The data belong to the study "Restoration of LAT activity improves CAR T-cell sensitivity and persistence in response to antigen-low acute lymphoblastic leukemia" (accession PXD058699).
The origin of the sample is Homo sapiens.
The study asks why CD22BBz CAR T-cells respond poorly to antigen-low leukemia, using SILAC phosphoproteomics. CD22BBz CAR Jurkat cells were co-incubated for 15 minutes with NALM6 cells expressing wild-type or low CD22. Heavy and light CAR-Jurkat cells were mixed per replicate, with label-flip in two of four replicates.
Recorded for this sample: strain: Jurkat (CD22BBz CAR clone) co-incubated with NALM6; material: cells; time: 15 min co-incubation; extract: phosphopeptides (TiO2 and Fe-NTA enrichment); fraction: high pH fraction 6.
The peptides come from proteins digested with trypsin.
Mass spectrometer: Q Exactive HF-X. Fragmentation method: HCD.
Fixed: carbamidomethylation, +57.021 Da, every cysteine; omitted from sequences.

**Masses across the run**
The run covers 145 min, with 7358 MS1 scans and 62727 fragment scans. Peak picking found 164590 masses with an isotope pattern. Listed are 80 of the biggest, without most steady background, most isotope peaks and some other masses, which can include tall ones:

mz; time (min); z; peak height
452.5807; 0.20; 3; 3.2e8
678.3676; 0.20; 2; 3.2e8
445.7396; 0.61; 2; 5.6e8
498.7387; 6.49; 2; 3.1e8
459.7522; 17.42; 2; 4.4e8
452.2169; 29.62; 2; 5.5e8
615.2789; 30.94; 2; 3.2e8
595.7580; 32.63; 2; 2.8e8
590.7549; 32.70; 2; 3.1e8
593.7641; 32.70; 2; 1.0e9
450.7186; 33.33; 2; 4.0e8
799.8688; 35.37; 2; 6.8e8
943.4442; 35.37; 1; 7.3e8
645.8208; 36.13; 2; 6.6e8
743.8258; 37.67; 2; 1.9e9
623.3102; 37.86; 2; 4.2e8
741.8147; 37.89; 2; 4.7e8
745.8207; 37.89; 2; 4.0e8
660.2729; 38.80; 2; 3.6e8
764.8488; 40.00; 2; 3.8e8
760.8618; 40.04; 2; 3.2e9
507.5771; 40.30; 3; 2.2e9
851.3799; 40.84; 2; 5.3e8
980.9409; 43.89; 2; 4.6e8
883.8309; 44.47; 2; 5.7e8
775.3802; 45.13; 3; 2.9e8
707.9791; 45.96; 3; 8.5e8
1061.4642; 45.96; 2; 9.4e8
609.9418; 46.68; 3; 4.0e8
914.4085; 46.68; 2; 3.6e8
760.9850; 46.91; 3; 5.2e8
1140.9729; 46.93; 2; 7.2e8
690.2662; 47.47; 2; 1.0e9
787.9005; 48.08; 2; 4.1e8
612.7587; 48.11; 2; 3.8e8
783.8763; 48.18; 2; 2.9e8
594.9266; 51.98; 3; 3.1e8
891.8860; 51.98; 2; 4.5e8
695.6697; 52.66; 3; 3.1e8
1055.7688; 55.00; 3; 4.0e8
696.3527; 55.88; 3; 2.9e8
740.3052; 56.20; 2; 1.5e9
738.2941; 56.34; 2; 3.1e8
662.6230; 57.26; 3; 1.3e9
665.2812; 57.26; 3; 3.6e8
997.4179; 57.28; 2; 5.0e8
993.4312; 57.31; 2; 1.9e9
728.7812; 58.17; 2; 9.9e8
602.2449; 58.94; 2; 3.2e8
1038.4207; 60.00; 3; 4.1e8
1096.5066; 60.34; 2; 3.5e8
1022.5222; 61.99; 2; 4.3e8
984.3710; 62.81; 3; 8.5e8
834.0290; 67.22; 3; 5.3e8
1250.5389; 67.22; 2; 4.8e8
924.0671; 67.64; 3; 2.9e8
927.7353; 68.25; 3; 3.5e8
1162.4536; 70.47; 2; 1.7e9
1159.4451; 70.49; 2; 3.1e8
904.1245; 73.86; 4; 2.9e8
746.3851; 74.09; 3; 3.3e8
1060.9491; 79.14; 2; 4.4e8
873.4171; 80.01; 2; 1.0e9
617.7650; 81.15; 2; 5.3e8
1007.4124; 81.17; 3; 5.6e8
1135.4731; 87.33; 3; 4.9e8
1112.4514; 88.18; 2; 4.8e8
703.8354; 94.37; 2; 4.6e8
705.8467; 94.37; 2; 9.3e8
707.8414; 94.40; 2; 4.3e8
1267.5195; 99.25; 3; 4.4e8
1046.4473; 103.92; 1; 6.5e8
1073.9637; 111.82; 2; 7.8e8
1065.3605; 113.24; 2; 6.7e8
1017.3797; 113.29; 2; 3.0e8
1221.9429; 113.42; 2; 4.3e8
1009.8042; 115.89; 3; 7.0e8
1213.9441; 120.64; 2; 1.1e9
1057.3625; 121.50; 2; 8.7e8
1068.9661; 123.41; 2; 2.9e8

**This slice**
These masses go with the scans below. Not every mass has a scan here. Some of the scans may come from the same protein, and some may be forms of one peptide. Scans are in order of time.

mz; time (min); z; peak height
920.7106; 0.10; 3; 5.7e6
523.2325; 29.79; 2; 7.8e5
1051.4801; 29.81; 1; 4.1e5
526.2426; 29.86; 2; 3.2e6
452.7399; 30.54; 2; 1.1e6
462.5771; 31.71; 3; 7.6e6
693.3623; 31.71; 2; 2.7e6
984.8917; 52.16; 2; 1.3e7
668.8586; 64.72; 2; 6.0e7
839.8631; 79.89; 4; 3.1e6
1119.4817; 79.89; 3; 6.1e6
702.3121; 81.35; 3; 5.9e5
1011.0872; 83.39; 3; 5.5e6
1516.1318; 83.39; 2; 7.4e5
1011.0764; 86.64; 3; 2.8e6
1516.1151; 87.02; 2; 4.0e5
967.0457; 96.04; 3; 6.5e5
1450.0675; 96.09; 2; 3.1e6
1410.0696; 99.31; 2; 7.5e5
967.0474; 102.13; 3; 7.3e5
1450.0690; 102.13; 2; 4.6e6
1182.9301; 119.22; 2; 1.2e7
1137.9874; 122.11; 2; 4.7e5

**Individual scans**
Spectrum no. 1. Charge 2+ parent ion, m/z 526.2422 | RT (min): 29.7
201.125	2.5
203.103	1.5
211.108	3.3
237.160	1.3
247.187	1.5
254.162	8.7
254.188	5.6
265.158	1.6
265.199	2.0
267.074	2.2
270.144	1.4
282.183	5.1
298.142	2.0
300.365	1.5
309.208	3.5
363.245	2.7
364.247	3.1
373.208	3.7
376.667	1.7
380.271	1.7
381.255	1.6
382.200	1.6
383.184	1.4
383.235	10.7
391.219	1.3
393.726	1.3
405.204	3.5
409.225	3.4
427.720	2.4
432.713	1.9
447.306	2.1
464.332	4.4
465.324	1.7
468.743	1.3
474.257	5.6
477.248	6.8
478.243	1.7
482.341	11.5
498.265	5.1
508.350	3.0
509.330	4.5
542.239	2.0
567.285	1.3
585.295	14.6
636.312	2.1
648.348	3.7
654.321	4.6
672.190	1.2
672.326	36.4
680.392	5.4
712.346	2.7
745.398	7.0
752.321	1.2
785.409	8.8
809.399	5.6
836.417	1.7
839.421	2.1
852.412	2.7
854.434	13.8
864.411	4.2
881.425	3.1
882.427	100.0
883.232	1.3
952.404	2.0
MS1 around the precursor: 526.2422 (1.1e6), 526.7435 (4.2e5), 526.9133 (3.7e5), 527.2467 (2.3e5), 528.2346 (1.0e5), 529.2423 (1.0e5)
Assigned peaks: 282.18 -> y2 | 383.24 -> y3 | 498.27 -> y4 | 585.30 -> y5 | 672.33 -> y6 | 785.41 -> y7 | 952.40 -> y8 | 267.07 -> b2 | 265.16 -> y2-NH3 | 567.29 -> y5-H2O | 654.32 -> y6-H2O | 854.43 -> y8-H3PO4 | 427.72 -> y8-H3PO4^2 | 477.25 -> prec-H3PO4^2
Candidate peptides:
* VS(+79.97)LSSDTTR(+6.02) (very high)
Source protein: RAD51-associated protein 1 (RAD51AP1, Q96B01)

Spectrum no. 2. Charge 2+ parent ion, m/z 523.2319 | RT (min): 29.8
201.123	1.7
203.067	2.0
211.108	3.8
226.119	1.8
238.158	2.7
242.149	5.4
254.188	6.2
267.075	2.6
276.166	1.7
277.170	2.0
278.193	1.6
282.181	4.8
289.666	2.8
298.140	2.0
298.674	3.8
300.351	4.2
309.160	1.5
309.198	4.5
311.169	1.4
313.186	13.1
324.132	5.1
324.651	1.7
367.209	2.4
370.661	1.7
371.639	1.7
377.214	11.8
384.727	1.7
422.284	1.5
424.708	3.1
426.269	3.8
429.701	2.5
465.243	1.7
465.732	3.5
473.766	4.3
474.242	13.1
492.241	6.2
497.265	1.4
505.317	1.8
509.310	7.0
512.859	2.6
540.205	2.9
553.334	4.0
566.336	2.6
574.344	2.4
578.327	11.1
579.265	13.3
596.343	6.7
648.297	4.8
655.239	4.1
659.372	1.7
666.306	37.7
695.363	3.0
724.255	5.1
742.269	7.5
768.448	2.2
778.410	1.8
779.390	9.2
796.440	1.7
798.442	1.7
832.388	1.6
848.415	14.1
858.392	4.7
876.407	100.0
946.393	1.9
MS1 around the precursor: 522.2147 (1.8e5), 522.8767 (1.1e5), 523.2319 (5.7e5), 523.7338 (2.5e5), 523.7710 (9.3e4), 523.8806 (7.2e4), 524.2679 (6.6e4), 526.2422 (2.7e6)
Against scan 1, this peptide measures about 6.02 Da lighter. Recurring here: that scan's b2. Shifted by that mass: that scan's y2 to 276.17, y3 to 377.21, y4 to 492.24, y6 to 666.31, y7 to 779.39.
Assigned peaks: 276.17 -> y2 | 377.21 -> y3 | 492.24 -> y4 | 666.31 -> y6 | 779.39 -> y7 | 946.39 -> y8 | 267.08 -> b2 | 648.30 -> y6-H2O | 324.65 -> y6-H2O^2 | 848.42 -> y8-H3PO4 | 424.71 -> y8-H3PO4^2 | 282.18 -> b3-H3PO4 | 474.24 -> prec-H3PO4^2
Candidate peptides:
* VS(+79.97)LSSDTTR (very high)
Source protein: RAD51-associated protein 1 (RAD51AP1, Q96B01)

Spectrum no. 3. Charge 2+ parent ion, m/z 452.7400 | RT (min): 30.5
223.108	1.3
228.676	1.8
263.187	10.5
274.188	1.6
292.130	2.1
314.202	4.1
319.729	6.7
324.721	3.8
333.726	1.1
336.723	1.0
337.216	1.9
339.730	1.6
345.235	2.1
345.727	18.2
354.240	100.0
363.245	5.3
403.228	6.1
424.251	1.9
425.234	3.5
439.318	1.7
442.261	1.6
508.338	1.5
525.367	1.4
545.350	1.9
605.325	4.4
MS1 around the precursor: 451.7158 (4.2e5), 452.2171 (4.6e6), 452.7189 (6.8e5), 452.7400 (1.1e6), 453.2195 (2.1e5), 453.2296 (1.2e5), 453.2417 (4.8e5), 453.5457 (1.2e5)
Assigned peaks: 314.20 -> y2 | 442.26 -> y3 | 605.33 -> y4 | 424.25 -> y3-H2O | 425.23 -> y3-NH3
Candidate peptides:
* EGLYQYK(+4.03) (moderate)
Source protein: Eukaryotic translation initiation factor 3 subunit A (EIF3A, Q14152), if the peptide is right

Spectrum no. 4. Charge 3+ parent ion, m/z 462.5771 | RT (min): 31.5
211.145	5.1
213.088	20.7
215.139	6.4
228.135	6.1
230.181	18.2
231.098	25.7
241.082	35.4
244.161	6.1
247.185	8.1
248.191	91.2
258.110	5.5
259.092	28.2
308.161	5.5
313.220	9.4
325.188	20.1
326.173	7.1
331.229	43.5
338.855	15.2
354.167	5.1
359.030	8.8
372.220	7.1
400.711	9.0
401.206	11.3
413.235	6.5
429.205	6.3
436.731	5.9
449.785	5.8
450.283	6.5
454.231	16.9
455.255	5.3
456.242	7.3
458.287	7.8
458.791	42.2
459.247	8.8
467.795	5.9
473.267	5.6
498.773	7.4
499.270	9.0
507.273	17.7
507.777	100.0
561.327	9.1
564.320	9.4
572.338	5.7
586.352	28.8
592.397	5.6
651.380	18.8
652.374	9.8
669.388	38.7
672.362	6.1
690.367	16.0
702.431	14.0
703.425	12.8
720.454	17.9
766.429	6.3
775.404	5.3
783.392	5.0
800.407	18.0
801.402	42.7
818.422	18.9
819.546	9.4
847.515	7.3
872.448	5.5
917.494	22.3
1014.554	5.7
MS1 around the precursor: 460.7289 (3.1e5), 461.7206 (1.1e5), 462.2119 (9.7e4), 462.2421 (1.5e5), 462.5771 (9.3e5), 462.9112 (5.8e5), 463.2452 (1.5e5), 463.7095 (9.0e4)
Assigned peaks: 248.19 -> y2 | 429.21 -> y3 | 561.33 -> y4 | 690.37 -> y5 | 818.42 -> y6 | 917.49 -> y7 | 459.25 -> y7^2 | 1014.55 -> y8 | 507.78 -> y8^2 | 338.86 -> y8^3 | 564.32 -> y9^2 | 259.09 -> b2 | 230.18 -> y2-H2O | 331.23 -> y3-H3PO4 | 592.40 -> y5-H3PO4 | 672.36 -> y5-H2O | 720.45 -> y6-H3PO4 | 800.41 -> y6-H2O | 801.40 -> y6-NH3 | 400.71 -> y6-H2O^2 | 401.21 -> y6-NH3^2 | 458.79 -> y8-H3PO4^2 | 498.77 -> y8-H2O^2 | 499.27 -> y8-NH3^2 | 241.08 -> b2-H2O | 354.17 -> b3-H2O | 231.10 -> a2 | 211.15 -> internal IP | 228.14 -> internal VQ | 258.11 -> internal QE | 325.19 -> internal PVQ | 454.23 -> internal PVQE | 586.35 -> internal PVQEK(+4.03)
Candidate peptides:
* EEIPVQEK(+4.03)T(+79.97)PK(+4.03) (very high)
Source protein: RAD51-associated protein 1 (RAD51AP1, Q96B01)

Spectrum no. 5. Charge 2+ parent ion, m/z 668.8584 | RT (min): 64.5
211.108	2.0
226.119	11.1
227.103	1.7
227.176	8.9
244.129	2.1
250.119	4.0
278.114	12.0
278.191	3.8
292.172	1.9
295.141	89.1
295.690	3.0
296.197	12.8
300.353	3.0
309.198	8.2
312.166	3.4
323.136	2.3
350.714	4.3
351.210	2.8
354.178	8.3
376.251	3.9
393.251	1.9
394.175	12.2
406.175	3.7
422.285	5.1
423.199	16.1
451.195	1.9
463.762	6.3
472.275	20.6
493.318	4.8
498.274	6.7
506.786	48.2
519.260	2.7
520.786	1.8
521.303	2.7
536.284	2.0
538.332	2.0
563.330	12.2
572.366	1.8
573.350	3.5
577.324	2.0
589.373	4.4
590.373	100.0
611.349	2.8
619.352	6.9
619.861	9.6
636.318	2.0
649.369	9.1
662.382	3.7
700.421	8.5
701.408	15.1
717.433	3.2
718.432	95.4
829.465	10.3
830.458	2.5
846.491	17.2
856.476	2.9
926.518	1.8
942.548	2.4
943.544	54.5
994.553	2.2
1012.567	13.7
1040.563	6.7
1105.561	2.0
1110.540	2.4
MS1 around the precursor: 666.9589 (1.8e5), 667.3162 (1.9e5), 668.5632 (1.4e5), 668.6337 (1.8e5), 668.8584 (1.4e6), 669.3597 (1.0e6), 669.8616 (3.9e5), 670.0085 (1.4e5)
Assigned peaks: 309.20 -> y2 | 422.29 -> y3 | 493.32 -> y4 | 590.37 -> y5 | 295.69 -> y5^2 | 718.43 -> y6 | 846.49 -> y7 | 943.54 -> y8 | 472.28 -> y8^2 | 1110.54 -> y9 | 227.18 -> b2 | 394.18 -> b3 | 292.17 -> y2-NH3 | 573.35 -> y5-NH3 | 701.41 -> y6-NH3 | 351.21 -> y6-NH3^2 | 829.47 -> y7-NH3 | 926.52 -> y8-NH3 | 463.76 -> y8-NH3^2 | 1012.57 -> y9-H3PO4 | 506.79 -> y9-H3PO4^2 | 563.33 -> y10-H3PO4^2 | 296.20 -> b3-H3PO4 | 393.25 -> b4-H3PO4 | 649.37 -> b6-H3PO4 | 226.12 -> internal PQ | 354.18 -> internal PQQ
Candidate peptides:
* LLS(+79.97)PQQPALQR(+6.02) (very high)
Source protein: Myocyte-specific enhancer factor 2D (MEF2D, Q14814)

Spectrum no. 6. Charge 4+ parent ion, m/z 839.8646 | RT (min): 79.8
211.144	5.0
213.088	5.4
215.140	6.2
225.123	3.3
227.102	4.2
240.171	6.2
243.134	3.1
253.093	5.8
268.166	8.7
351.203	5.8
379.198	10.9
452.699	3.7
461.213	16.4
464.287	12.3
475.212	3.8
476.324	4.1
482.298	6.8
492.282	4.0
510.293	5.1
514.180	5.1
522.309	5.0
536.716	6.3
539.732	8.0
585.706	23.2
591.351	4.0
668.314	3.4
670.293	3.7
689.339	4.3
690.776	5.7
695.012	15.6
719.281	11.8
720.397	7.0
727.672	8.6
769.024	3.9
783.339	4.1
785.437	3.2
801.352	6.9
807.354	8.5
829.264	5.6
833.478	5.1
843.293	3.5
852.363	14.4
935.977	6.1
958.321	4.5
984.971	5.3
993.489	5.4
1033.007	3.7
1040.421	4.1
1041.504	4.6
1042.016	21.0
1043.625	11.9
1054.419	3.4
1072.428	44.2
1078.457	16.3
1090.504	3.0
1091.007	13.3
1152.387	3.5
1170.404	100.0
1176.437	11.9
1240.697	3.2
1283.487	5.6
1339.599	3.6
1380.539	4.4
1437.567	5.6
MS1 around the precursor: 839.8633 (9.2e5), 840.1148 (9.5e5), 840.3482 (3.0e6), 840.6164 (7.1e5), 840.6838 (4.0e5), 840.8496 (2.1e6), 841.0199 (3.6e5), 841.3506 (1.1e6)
Assigned peaks: 476.32 -> y3 | 591.35 -> y4 | 720.40 -> y5 | 833.48 -> y6 | 1043.63 -> y8 | 522.31 -> y8^2 | 984.97 -> y16^2 | 1091.01 -> y18^2 | 727.67 -> y18^3 | 668.31 -> b6 | 783.34 -> b7 | 1176.44 -> b10 | 1240.70 -> y10-H3PO4 | 785.44 -> y13-H3PO4^2 | 935.98 -> y16-H3PO4^2 | 993.49 -> y17-H3PO4^2 | 1042.02 -> y18-H3PO4^2 | 852.36 -> b8-H3PO4 | 475.21 -> b9-H3PO4^2 | 1078.46 -> b10-H3PO4 | 539.73 -> b10-H3PO4^2 | 514.18 -> internal PDGED
Candidate peptides:
* K(+4.03)GFNGCDS(+79.97)PEPDGEDSLEQS(+79.97)PLLEDK(+4.03)YR(+6.02) (high)
* K(+4.03)GFNGCDS(+79.97)PEPDGEDS(+79.97)LEQSPLLEDK(+4.03)YR(+6.02) (very low)
The peaks do not settle the modification site.
Source protein: Myocyte-specific enhancer factor 2D (MEF2D, Q14814)

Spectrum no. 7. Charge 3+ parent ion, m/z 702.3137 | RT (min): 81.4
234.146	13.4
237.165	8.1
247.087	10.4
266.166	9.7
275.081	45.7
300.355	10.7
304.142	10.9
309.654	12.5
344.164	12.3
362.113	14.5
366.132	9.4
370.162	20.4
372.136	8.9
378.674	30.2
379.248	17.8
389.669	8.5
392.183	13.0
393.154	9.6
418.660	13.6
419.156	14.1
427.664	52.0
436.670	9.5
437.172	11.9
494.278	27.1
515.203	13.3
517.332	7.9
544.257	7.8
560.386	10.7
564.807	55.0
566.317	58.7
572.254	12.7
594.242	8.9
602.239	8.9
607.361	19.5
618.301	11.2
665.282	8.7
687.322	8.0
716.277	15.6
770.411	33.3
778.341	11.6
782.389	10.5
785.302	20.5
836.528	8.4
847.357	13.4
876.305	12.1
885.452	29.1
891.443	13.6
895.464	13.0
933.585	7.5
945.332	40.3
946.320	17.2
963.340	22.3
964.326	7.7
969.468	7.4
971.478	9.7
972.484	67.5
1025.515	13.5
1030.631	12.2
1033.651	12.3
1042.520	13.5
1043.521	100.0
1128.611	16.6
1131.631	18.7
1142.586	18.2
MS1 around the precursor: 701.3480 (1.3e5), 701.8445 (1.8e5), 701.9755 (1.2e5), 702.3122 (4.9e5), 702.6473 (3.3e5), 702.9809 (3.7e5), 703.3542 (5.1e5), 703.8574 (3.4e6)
Assigned peaks: 266.17 -> y2 | 379.25 -> y3 | 494.28 -> y4 | 607.36 -> y5 | 885.45 -> y7 | 972.48 -> y8 | 1043.52 -> y9 | 1142.59 -> y10 | 969.47 -> y17^2 | 515.20 -> b4 | 602.24 -> b5 | 716.28 -> b6 | 876.31 -> b7 | 963.34 -> b8 | 1025.52 -> y9-H2O | 304.14 -> b3-H3PO4 | 618.30 -> b6-H3PO4 | 309.65 -> b6-H3PO4^2 | 778.34 -> b7-H3PO4 | 389.67 -> b7-H3PO4^2 | 945.33 -> b8-H2O | 946.32 -> b8-NH3 | 247.09 -> internal NC-CO | 275.08 -> internal NC | 362.11 -> internal SNC | 366.13 -> internal SDY | 392.18 -> internal DYL
Candidate peptides:
* S(+79.97)PHISNCSVASDYLDLDK(+4.03) (high)
Source protein: RAD51-associated protein 1 (RAD51AP1, Q96B01)

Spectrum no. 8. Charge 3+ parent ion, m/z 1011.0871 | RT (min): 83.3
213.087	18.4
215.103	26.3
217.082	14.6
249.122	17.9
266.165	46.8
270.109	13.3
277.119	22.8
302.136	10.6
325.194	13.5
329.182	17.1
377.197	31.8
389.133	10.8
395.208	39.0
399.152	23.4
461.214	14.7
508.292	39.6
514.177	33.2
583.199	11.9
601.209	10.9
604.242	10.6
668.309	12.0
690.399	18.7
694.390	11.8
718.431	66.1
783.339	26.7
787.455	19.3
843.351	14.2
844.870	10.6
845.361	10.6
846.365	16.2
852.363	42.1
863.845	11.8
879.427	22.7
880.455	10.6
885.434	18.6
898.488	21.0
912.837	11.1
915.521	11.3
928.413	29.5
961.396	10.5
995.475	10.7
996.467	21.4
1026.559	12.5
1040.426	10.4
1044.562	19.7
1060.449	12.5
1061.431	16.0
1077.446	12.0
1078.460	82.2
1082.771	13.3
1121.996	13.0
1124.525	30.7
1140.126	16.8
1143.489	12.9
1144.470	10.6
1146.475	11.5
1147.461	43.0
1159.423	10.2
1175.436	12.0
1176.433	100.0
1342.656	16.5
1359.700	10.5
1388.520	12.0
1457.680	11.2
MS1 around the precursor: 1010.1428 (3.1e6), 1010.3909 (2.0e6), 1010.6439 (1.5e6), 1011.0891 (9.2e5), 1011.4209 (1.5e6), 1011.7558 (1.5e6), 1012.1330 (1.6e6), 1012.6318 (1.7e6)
Relative to scan 6, this peptide measures about 325.19 Da lighter. Recurring here: scan 6's b6, b7 and b10. Moved by the same mass, divided by the ion's charge: that scan's y4 to 266.17 (y2 here), y5 to 395.21 (y3 here), y6 to 508.29 (y4 here), y8 to 718.43 (y6 here), y18^2 to 928.41 (y16^2 here).
Assigned peaks: 266.17 -> y2 | 395.21 -> y3 | 508.29 -> y4 | 718.43 -> y6 | 885.43 -> y7 | 1342.66 -> y11 | 1457.68 -> y12 | 928.41 -> y16^2 | 668.31 -> b6 | 783.34 -> b7 | 1176.43 -> b10 | 1388.52 -> b12 | 377.20 -> y3-H2O | 787.46 -> y7-H3PO4 | 915.52 -> y8-H3PO4 | 995.48 -> y8-H2O | 996.47 -> y8-NH3 | 1044.56 -> y9-H3PO4 | 1124.53 -> y9-H2O | 1359.70 -> y12-H3PO4 | 879.43 -> y16-H3PO4^2 | 852.36 -> b8-H3PO4 | 1078.46 -> b10-H3PO4 | 213.09 -> internal PD | 270.11 -> internal PDG | 389.13 -> internal GEDS | 399.15 -> internal EPDG | 514.18 -> internal PDGED | 601.21 -> internal PDGEDS
Candidate peptides:
* K(+4.03)GFNGCDS(+79.97)PEPDGEDSLEQS(+79.97)PLLEDK(+4.03) (very high)
Source protein: Myocyte-specific enhancer factor 2D (MEF2D, Q14814)

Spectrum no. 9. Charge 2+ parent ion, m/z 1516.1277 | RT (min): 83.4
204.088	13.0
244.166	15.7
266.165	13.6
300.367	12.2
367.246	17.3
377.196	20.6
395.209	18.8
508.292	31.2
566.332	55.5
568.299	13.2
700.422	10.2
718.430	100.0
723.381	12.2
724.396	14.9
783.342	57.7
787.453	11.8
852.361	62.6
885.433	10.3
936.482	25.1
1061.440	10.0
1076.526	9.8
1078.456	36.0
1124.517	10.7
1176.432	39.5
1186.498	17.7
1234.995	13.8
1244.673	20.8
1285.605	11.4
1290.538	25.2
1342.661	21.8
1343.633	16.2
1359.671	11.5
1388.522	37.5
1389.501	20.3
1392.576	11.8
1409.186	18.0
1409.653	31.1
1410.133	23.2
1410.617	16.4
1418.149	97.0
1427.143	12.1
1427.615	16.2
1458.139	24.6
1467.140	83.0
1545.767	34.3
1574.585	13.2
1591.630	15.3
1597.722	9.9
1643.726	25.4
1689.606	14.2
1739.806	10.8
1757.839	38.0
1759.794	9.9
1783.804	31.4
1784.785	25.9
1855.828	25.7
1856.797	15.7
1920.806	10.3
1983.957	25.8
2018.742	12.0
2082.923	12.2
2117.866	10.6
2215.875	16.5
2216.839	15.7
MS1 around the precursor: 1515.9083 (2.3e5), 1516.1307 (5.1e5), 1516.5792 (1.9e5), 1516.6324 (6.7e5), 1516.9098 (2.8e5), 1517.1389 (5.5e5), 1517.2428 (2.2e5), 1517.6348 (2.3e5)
The same neutral mass as scan 8, in a different charge state and at about the same time. Shared peaks include that scan's b10, b12, y2, y3, y4, y6, y7 and y11.
Assigned peaks: 266.17 -> y2 | 395.21 -> y3 | 508.29 -> y4 | 718.43 -> y6 | 885.43 -> y7 | 1342.66 -> y11 | 1643.73 -> y14 | 1855.83 -> y16 | 783.34 -> b7 | 1176.43 -> b10 | 1388.52 -> b12 | 1574.59 -> b14 | 1689.61 -> b15 | 2018.74 -> b18 | 377.20 -> y3-H2O | 700.42 -> y6-H2O | 787.45 -> y7-H3PO4 | 1124.52 -> y9-H2O | 1244.67 -> y11-H3PO4 | 1359.67 -> y12-H3PO4 | 1545.77 -> y14-H3PO4 | 1757.84 -> y16-H3PO4 | 1983.96 -> y18-H3PO4 | 852.36 -> b8-H3PO4 | 1078.46 -> b10-H3PO4 | 1290.54 -> b12-H3PO4 | 1591.63 -> b15-H3PO4 | 1920.81 -> b18-H3PO4 | 2215.88 -> b20-H3PO4 | 1467.14 -> prec-H3PO4^2 | 568.30 -> internal PLLED
Candidate peptides:
* K(+4.03)GFNGCDS(+79.97)PEPDGEDSLEQS(+79.97)PLLEDK(+4.03) (high)
Source protein: Myocyte-specific enhancer factor 2D (MEF2D, Q14814)

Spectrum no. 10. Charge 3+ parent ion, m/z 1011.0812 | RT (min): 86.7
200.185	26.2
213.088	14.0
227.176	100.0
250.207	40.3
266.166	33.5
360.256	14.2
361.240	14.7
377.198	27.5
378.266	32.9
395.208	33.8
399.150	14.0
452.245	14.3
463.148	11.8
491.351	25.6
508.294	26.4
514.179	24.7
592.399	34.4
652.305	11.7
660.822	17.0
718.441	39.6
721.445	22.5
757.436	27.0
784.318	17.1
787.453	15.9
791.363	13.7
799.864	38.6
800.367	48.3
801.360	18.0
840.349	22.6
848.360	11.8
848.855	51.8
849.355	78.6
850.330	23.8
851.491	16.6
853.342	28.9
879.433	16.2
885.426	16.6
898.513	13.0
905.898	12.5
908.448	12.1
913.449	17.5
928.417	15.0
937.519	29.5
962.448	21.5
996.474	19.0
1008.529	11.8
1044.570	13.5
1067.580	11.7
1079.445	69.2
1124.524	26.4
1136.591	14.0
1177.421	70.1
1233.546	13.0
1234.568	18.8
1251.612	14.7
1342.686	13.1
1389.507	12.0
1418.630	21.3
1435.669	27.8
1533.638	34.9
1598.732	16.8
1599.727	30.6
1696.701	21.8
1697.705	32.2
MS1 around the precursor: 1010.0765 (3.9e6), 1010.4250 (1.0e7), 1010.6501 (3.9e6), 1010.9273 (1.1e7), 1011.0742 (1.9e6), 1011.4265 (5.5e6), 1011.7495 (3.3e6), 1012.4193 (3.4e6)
The same precursor as scan 8, but 3 min later. Shared peaks include that scan's y2, y3, y4, y6, y7 and y16^2.
Assigned peaks: 266.17 -> y2 | 395.21 -> y3 | 508.29 -> y4 | 718.44 -> y6 | 885.43 -> y7 | 928.42 -> y16^2 | 377.20 -> y3-H2O | 787.45 -> y7-H3PO4 | 996.47 -> y8-NH3 | 1124.52 -> y9-H2O | 879.43 -> y16-H3PO4^2
Candidate peptides:
* K(+4.03)GFNGCDS(+79.97)PEPDGEDSLEQS(+79.97)PLLEDK(+4.03) (moderate)
* K(+4.03)GFNGCDSPEPDGEDS(+79.97)LEQS(+79.97)PLLEDK(+4.03) (very low)
The peaks do not settle the modification site.
Source protein: Myocyte-specific enhancer factor 2D (MEF2D, Q14814)

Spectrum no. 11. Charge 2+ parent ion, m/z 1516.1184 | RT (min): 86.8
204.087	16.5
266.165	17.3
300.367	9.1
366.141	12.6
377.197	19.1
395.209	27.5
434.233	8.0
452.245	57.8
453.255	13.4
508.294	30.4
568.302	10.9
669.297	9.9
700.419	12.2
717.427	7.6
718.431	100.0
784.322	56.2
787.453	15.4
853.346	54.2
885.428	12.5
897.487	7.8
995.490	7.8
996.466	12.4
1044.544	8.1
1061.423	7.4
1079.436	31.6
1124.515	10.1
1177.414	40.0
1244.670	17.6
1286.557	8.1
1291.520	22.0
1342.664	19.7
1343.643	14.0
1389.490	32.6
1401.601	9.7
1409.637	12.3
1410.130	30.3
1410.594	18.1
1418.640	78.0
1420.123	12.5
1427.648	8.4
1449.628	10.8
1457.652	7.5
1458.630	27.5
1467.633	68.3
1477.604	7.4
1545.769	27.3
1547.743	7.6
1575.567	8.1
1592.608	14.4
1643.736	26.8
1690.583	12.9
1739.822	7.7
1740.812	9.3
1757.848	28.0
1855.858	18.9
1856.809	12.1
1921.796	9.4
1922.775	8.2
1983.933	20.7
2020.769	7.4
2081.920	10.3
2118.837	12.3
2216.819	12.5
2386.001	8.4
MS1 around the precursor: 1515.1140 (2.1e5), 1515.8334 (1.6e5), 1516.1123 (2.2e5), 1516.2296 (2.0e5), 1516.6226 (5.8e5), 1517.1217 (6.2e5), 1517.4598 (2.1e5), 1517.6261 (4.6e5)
The same neutral mass as scan 8, in a different charge state, but 3 min later. The peaks in common include scan 8's y2, y3, y4, y6, y7 and y11.
Assigned peaks: 266.17 -> y2 | 395.21 -> y3 | 508.29 -> y4 | 718.43 -> y6 | 885.43 -> y7 | 1342.66 -> y11 | 1643.74 -> y14 | 2081.92 -> y18 | 377.20 -> y3-H2O | 700.42 -> y6-H2O | 787.45 -> y7-H3PO4 | 995.49 -> y8-H2O | 996.47 -> y8-NH3 | 1044.54 -> y9-H3PO4 | 1124.52 -> y9-H2O | 1244.67 -> y11-H3PO4 | 1545.77 -> y14-H3PO4 | 1757.85 -> y16-H3PO4 | 1983.93 -> y18-H3PO4 | 434.23 -> b4-NH3 | 568.30 -> internal PLLED
Candidate peptides:
* K(+4.03)GFNGCDS(+79.97)PEPDGEDSLEQS(+79.97)PLLEDK(+4.03) (high)
Source protein: Myocyte-specific enhancer factor 2D (MEF2D, Q14814)

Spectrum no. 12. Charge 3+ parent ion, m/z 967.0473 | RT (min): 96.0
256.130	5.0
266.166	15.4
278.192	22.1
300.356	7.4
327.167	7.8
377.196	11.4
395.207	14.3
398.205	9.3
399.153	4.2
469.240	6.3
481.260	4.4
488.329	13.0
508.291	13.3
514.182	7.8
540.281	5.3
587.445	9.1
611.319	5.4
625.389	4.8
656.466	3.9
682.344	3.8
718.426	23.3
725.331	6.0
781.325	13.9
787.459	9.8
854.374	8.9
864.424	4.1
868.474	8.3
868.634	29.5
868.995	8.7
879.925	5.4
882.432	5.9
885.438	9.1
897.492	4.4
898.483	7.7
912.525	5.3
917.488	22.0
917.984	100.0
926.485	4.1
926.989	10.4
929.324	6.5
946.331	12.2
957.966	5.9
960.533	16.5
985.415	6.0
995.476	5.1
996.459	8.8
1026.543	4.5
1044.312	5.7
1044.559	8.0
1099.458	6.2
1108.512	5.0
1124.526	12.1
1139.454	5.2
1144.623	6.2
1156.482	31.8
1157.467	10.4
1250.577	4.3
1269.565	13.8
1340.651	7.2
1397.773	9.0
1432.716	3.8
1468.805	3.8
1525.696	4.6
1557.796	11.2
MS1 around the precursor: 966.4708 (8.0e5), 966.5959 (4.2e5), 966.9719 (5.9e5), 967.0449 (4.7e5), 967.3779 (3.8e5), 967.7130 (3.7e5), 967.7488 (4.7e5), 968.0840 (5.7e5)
Compared with scan 11, the neutral mass is about 132.10 Da lighter. The peaks in common include scan 11's y2, y3, y4 and y6.
Assigned peaks: 266.17 -> y2 | 395.21 -> y3 | 508.29 -> y4 | 718.43 -> y6 | 1044.31 -> b9 | 377.20 -> y3-H2O | 995.48 -> y8-H2O | 996.46 -> y8-NH3 | 1044.56 -> y9-H3PO4 | 1124.53 -> y9-H2O | 946.33 -> b9-H3PO4 | 399.15 -> internal EPDG | 514.18 -> internal PDGED
Candidate peptides:
* GFNGCDS(+79.97)PEPDGEDSLEQS(+79.97)PLLEDK(+4.03) (high)
Source protein: Myocyte-specific enhancer factor 2D (MEF2D, Q14814)

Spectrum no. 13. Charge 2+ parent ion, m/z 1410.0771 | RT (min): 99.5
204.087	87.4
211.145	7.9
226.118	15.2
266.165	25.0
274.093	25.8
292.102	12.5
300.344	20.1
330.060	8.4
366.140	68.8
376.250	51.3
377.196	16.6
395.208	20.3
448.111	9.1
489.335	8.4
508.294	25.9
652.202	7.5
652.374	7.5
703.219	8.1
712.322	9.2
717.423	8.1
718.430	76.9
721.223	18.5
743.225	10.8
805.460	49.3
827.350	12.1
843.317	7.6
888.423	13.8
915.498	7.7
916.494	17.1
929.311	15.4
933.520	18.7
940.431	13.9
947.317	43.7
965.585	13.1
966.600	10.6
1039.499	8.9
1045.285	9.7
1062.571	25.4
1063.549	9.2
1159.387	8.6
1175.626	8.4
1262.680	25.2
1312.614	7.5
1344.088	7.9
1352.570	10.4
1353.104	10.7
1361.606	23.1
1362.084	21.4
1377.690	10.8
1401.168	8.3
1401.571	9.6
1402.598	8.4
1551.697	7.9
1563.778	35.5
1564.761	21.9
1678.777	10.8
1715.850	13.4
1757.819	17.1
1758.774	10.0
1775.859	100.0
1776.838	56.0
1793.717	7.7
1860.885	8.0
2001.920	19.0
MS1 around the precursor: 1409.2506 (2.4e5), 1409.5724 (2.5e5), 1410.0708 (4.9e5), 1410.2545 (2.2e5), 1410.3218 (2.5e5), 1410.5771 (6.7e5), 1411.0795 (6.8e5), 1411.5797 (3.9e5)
Relative to scan 12, this peptide measures about 79.98 Da lighter. Shared peaks include scan 12's y2, y3, y4 and y6.
Assigned peaks: 266.17 -> y2 | 395.21 -> y3 | 508.29 -> y4 | 718.43 -> y6 | 805.46 -> y7 | 933.52 -> y8 | 1062.57 -> y9 | 1175.63 -> y10 | 1262.68 -> y11 | 1377.69 -> y12 | 1563.78 -> y14 | 1678.78 -> y15 | 1775.86 -> y16 | 888.42 -> y16^2 | 2001.92 -> y18 | 377.20 -> y3-H2O | 915.50 -> y8-H2O | 916.49 -> y8-NH3 | 1757.82 -> y16-H2O | 1401.57 -> prec-NH3^2 | 211.15 -> internal PL
Candidate peptides:
* GFNGCDS(+79.97)PEPDGEDSLEQSPLLEDK(+4.03) (very high)
Source protein: Myocyte-specific enhancer factor 2D (MEF2D, Q14814)

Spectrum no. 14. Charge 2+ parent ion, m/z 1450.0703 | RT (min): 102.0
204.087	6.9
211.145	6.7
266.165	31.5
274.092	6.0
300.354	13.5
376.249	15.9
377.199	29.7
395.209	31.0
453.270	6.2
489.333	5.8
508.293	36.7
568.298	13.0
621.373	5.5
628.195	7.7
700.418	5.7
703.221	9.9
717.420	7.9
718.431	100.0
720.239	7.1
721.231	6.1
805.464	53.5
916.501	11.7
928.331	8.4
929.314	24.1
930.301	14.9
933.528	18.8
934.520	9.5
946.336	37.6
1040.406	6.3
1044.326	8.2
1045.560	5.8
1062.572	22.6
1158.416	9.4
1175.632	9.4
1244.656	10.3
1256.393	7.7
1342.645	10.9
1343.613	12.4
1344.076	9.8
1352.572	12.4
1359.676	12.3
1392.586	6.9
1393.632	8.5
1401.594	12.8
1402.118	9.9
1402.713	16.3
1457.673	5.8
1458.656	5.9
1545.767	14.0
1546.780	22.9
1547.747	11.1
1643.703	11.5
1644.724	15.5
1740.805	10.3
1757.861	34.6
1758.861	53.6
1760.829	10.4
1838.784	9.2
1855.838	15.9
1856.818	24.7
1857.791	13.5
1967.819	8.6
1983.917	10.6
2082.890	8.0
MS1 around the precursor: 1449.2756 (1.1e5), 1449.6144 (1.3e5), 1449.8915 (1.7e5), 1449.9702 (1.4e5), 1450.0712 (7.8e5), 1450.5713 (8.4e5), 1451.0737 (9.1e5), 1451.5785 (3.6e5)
Same neutral mass as scan 12, at another charge, but 6 min later. A modification may sit on another residue here, which would move the fragments between the two sites. Shared peaks include scan 12's b9, y2, y3, y4 and y6.
Assigned peaks: 266.17 -> y2 | 395.21 -> y3 | 508.29 -> y4 | 621.37 -> y5 | 718.43 -> y6 | 805.46 -> y7 | 933.53 -> y8 | 1062.57 -> y9 | 1175.63 -> y10 | 1342.65 -> y11 | 1457.67 -> y12 | 1855.84 -> y16 | 1044.33 -> b9 | 1256.39 -> b11 | 377.20 -> y3-H2O | 700.42 -> y6-H2O | 916.50 -> y8-NH3 | 1244.66 -> y11-H3PO4 | 1545.77 -> y14-H3PO4 | 1757.86 -> y16-H3PO4 | 1838.78 -> y16-NH3 | 1967.82 -> y17-NH3 | 1983.92 -> y18-H3PO4 | 720.24 -> b7-H3PO4 | 946.34 -> b9-H3PO4 | 1158.42 -> b11-H3PO4 | 211.15 -> internal PL | 453.27 -> internal PLLE | 568.30 -> internal PLLED | 1546.78 -> y14-H3PO4+i | 1758.86 -> y16-H3PO4+i
Candidate peptides:
* GFNGCDS(+79.97)PEPDGEDS(+79.97)LEQSPLLEDK(+4.03) (very high)
Source protein: Myocyte-specific enhancer factor 2D (MEF2D, Q14814)

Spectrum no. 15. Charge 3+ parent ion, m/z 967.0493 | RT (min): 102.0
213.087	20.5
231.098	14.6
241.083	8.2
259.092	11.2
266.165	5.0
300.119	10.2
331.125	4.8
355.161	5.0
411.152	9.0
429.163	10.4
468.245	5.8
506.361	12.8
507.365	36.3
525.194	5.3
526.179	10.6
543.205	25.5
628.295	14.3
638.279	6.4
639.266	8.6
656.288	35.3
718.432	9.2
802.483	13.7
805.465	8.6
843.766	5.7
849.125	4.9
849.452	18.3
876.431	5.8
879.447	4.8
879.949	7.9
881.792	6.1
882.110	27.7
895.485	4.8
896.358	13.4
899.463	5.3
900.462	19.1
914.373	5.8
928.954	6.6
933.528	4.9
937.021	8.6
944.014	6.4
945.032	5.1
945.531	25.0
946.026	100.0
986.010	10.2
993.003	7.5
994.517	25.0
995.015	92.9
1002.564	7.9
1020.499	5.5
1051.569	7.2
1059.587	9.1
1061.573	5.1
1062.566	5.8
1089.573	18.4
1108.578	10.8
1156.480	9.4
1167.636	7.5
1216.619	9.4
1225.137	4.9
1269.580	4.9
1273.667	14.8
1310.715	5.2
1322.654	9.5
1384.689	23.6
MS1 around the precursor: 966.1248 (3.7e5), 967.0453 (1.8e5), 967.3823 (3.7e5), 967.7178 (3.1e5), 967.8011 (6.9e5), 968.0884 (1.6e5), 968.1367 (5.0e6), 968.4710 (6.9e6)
The same neutral mass as scan 14, at another charge and at about the same time. Shared peaks include scan 14's y2, y6, y7, y8 and y9.
Assigned peaks: 266.17 -> y2 | 718.43 -> y6 | 805.47 -> y7 | 933.53 -> y8 | 1062.57 -> y9
Candidate peptides:
* GFNGCDS(+79.97)PEPDGEDS(+79.97)LEQSPLLEDK(+4.03) (low)
Source protein: Myocyte-specific enhancer factor 2D (MEF2D, Q14814), if the peptide is right

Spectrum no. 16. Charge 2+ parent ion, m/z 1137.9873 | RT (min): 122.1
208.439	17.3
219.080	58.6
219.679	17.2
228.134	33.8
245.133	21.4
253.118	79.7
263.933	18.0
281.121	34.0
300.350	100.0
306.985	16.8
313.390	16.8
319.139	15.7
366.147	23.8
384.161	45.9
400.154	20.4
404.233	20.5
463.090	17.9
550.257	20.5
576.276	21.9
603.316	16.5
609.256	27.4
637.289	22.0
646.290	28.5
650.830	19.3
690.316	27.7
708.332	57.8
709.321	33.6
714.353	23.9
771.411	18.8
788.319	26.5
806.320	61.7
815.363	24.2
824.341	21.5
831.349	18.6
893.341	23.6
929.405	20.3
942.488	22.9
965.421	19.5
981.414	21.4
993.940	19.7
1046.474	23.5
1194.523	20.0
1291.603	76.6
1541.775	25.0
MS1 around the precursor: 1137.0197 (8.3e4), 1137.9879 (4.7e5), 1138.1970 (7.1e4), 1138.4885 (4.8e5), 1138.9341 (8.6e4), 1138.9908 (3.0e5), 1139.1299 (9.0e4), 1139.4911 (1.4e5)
Assigned peaks: -
Candidate peptides: not identified

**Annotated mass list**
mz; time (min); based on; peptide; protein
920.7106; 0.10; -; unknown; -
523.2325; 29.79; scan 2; VS(+79.97)LSSDTTR; RAD51AP1
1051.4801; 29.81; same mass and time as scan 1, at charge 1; VS(+79.97)LSSDTTR(+6.02); RAD51AP1
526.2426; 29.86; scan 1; VS(+79.97)LSSDTTR(+6.02); RAD51AP1
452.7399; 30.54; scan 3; EGLYQYK(+4.03) (uncertain); EIF3A, if the peptide is right
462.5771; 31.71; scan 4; EEIPVQEK(+4.03)T(+79.97)PK(+4.03); RAD51AP1
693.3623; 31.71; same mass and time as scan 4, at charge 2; EEIPVQEK(+4.03)T(+79.97)PK(+4.03); RAD51AP1
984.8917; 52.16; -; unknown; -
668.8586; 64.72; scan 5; LLS(+79.97)PQQPALQR(+6.02); MEF2D
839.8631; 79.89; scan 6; K(+4.03)GFNGCDS(+79.97)PEPDGEDSLEQS(+79.97)PLLEDK(+4.03)YR(+6.02) (site uncertain); MEF2D
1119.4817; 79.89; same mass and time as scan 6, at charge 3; K(+4.03)GFNGCDS(+79.97)PEPDGEDSLEQS(+79.97)PLLEDK(+4.03)YR(+6.02) (site uncertain); MEF2D
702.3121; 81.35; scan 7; S(+79.97)PHISNCSVASDYLDLDK(+4.03); RAD51AP1
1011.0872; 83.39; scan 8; K(+4.03)GFNGCDS(+79.97)PEPDGEDSLEQS(+79.97)PLLEDK(+4.03); MEF2D
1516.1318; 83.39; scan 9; K(+4.03)GFNGCDS(+79.97)PEPDGEDSLEQS(+79.97)PLLEDK(+4.03); MEF2D
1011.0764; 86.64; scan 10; K(+4.03)GFNGCDS(+79.97)PEPDGEDSLEQS(+79.97)PLLEDK(+4.03) (site uncertain); MEF2D
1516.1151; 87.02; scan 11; K(+4.03)GFNGCDS(+79.97)PEPDGEDSLEQS(+79.97)PLLEDK(+4.03); MEF2D
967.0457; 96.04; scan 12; GFNGCDS(+79.97)PEPDGEDSLEQS(+79.97)PLLEDK(+4.03); MEF2D
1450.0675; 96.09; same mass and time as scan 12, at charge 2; GFNGCDS(+79.97)PEPDGEDSLEQS(+79.97)PLLEDK(+4.03); MEF2D
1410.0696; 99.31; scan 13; GFNGCDS(+79.97)PEPDGEDSLEQSPLLEDK(+4.03); MEF2D
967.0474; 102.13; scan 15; GFNGCDS(+79.97)PEPDGEDS(+79.97)LEQSPLLEDK(+4.03) (uncertain); MEF2D, if the peptide is right
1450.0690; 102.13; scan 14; GFNGCDS(+79.97)PEPDGEDS(+79.97)LEQSPLLEDK(+4.03); MEF2D
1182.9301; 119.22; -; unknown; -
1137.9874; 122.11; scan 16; unknown; -

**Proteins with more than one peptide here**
- Scans 1, 2, 4 and 7: 3 peptides of RAD51-associated protein 1 (RAD51AP1, Q96B01). These scans cover residues 58-68, 139-156 and 279-287 of its 352 residues.
- Scans 5, 6, 8, 9, 10, 11, 12, 13 and 14: 4 peptides of Myocyte-specific enhancer factor 2D (MEF2D, Q14814). These scans cover residues 91-118 and 178-188 of its 521 residues. Scan 15 may belong here too.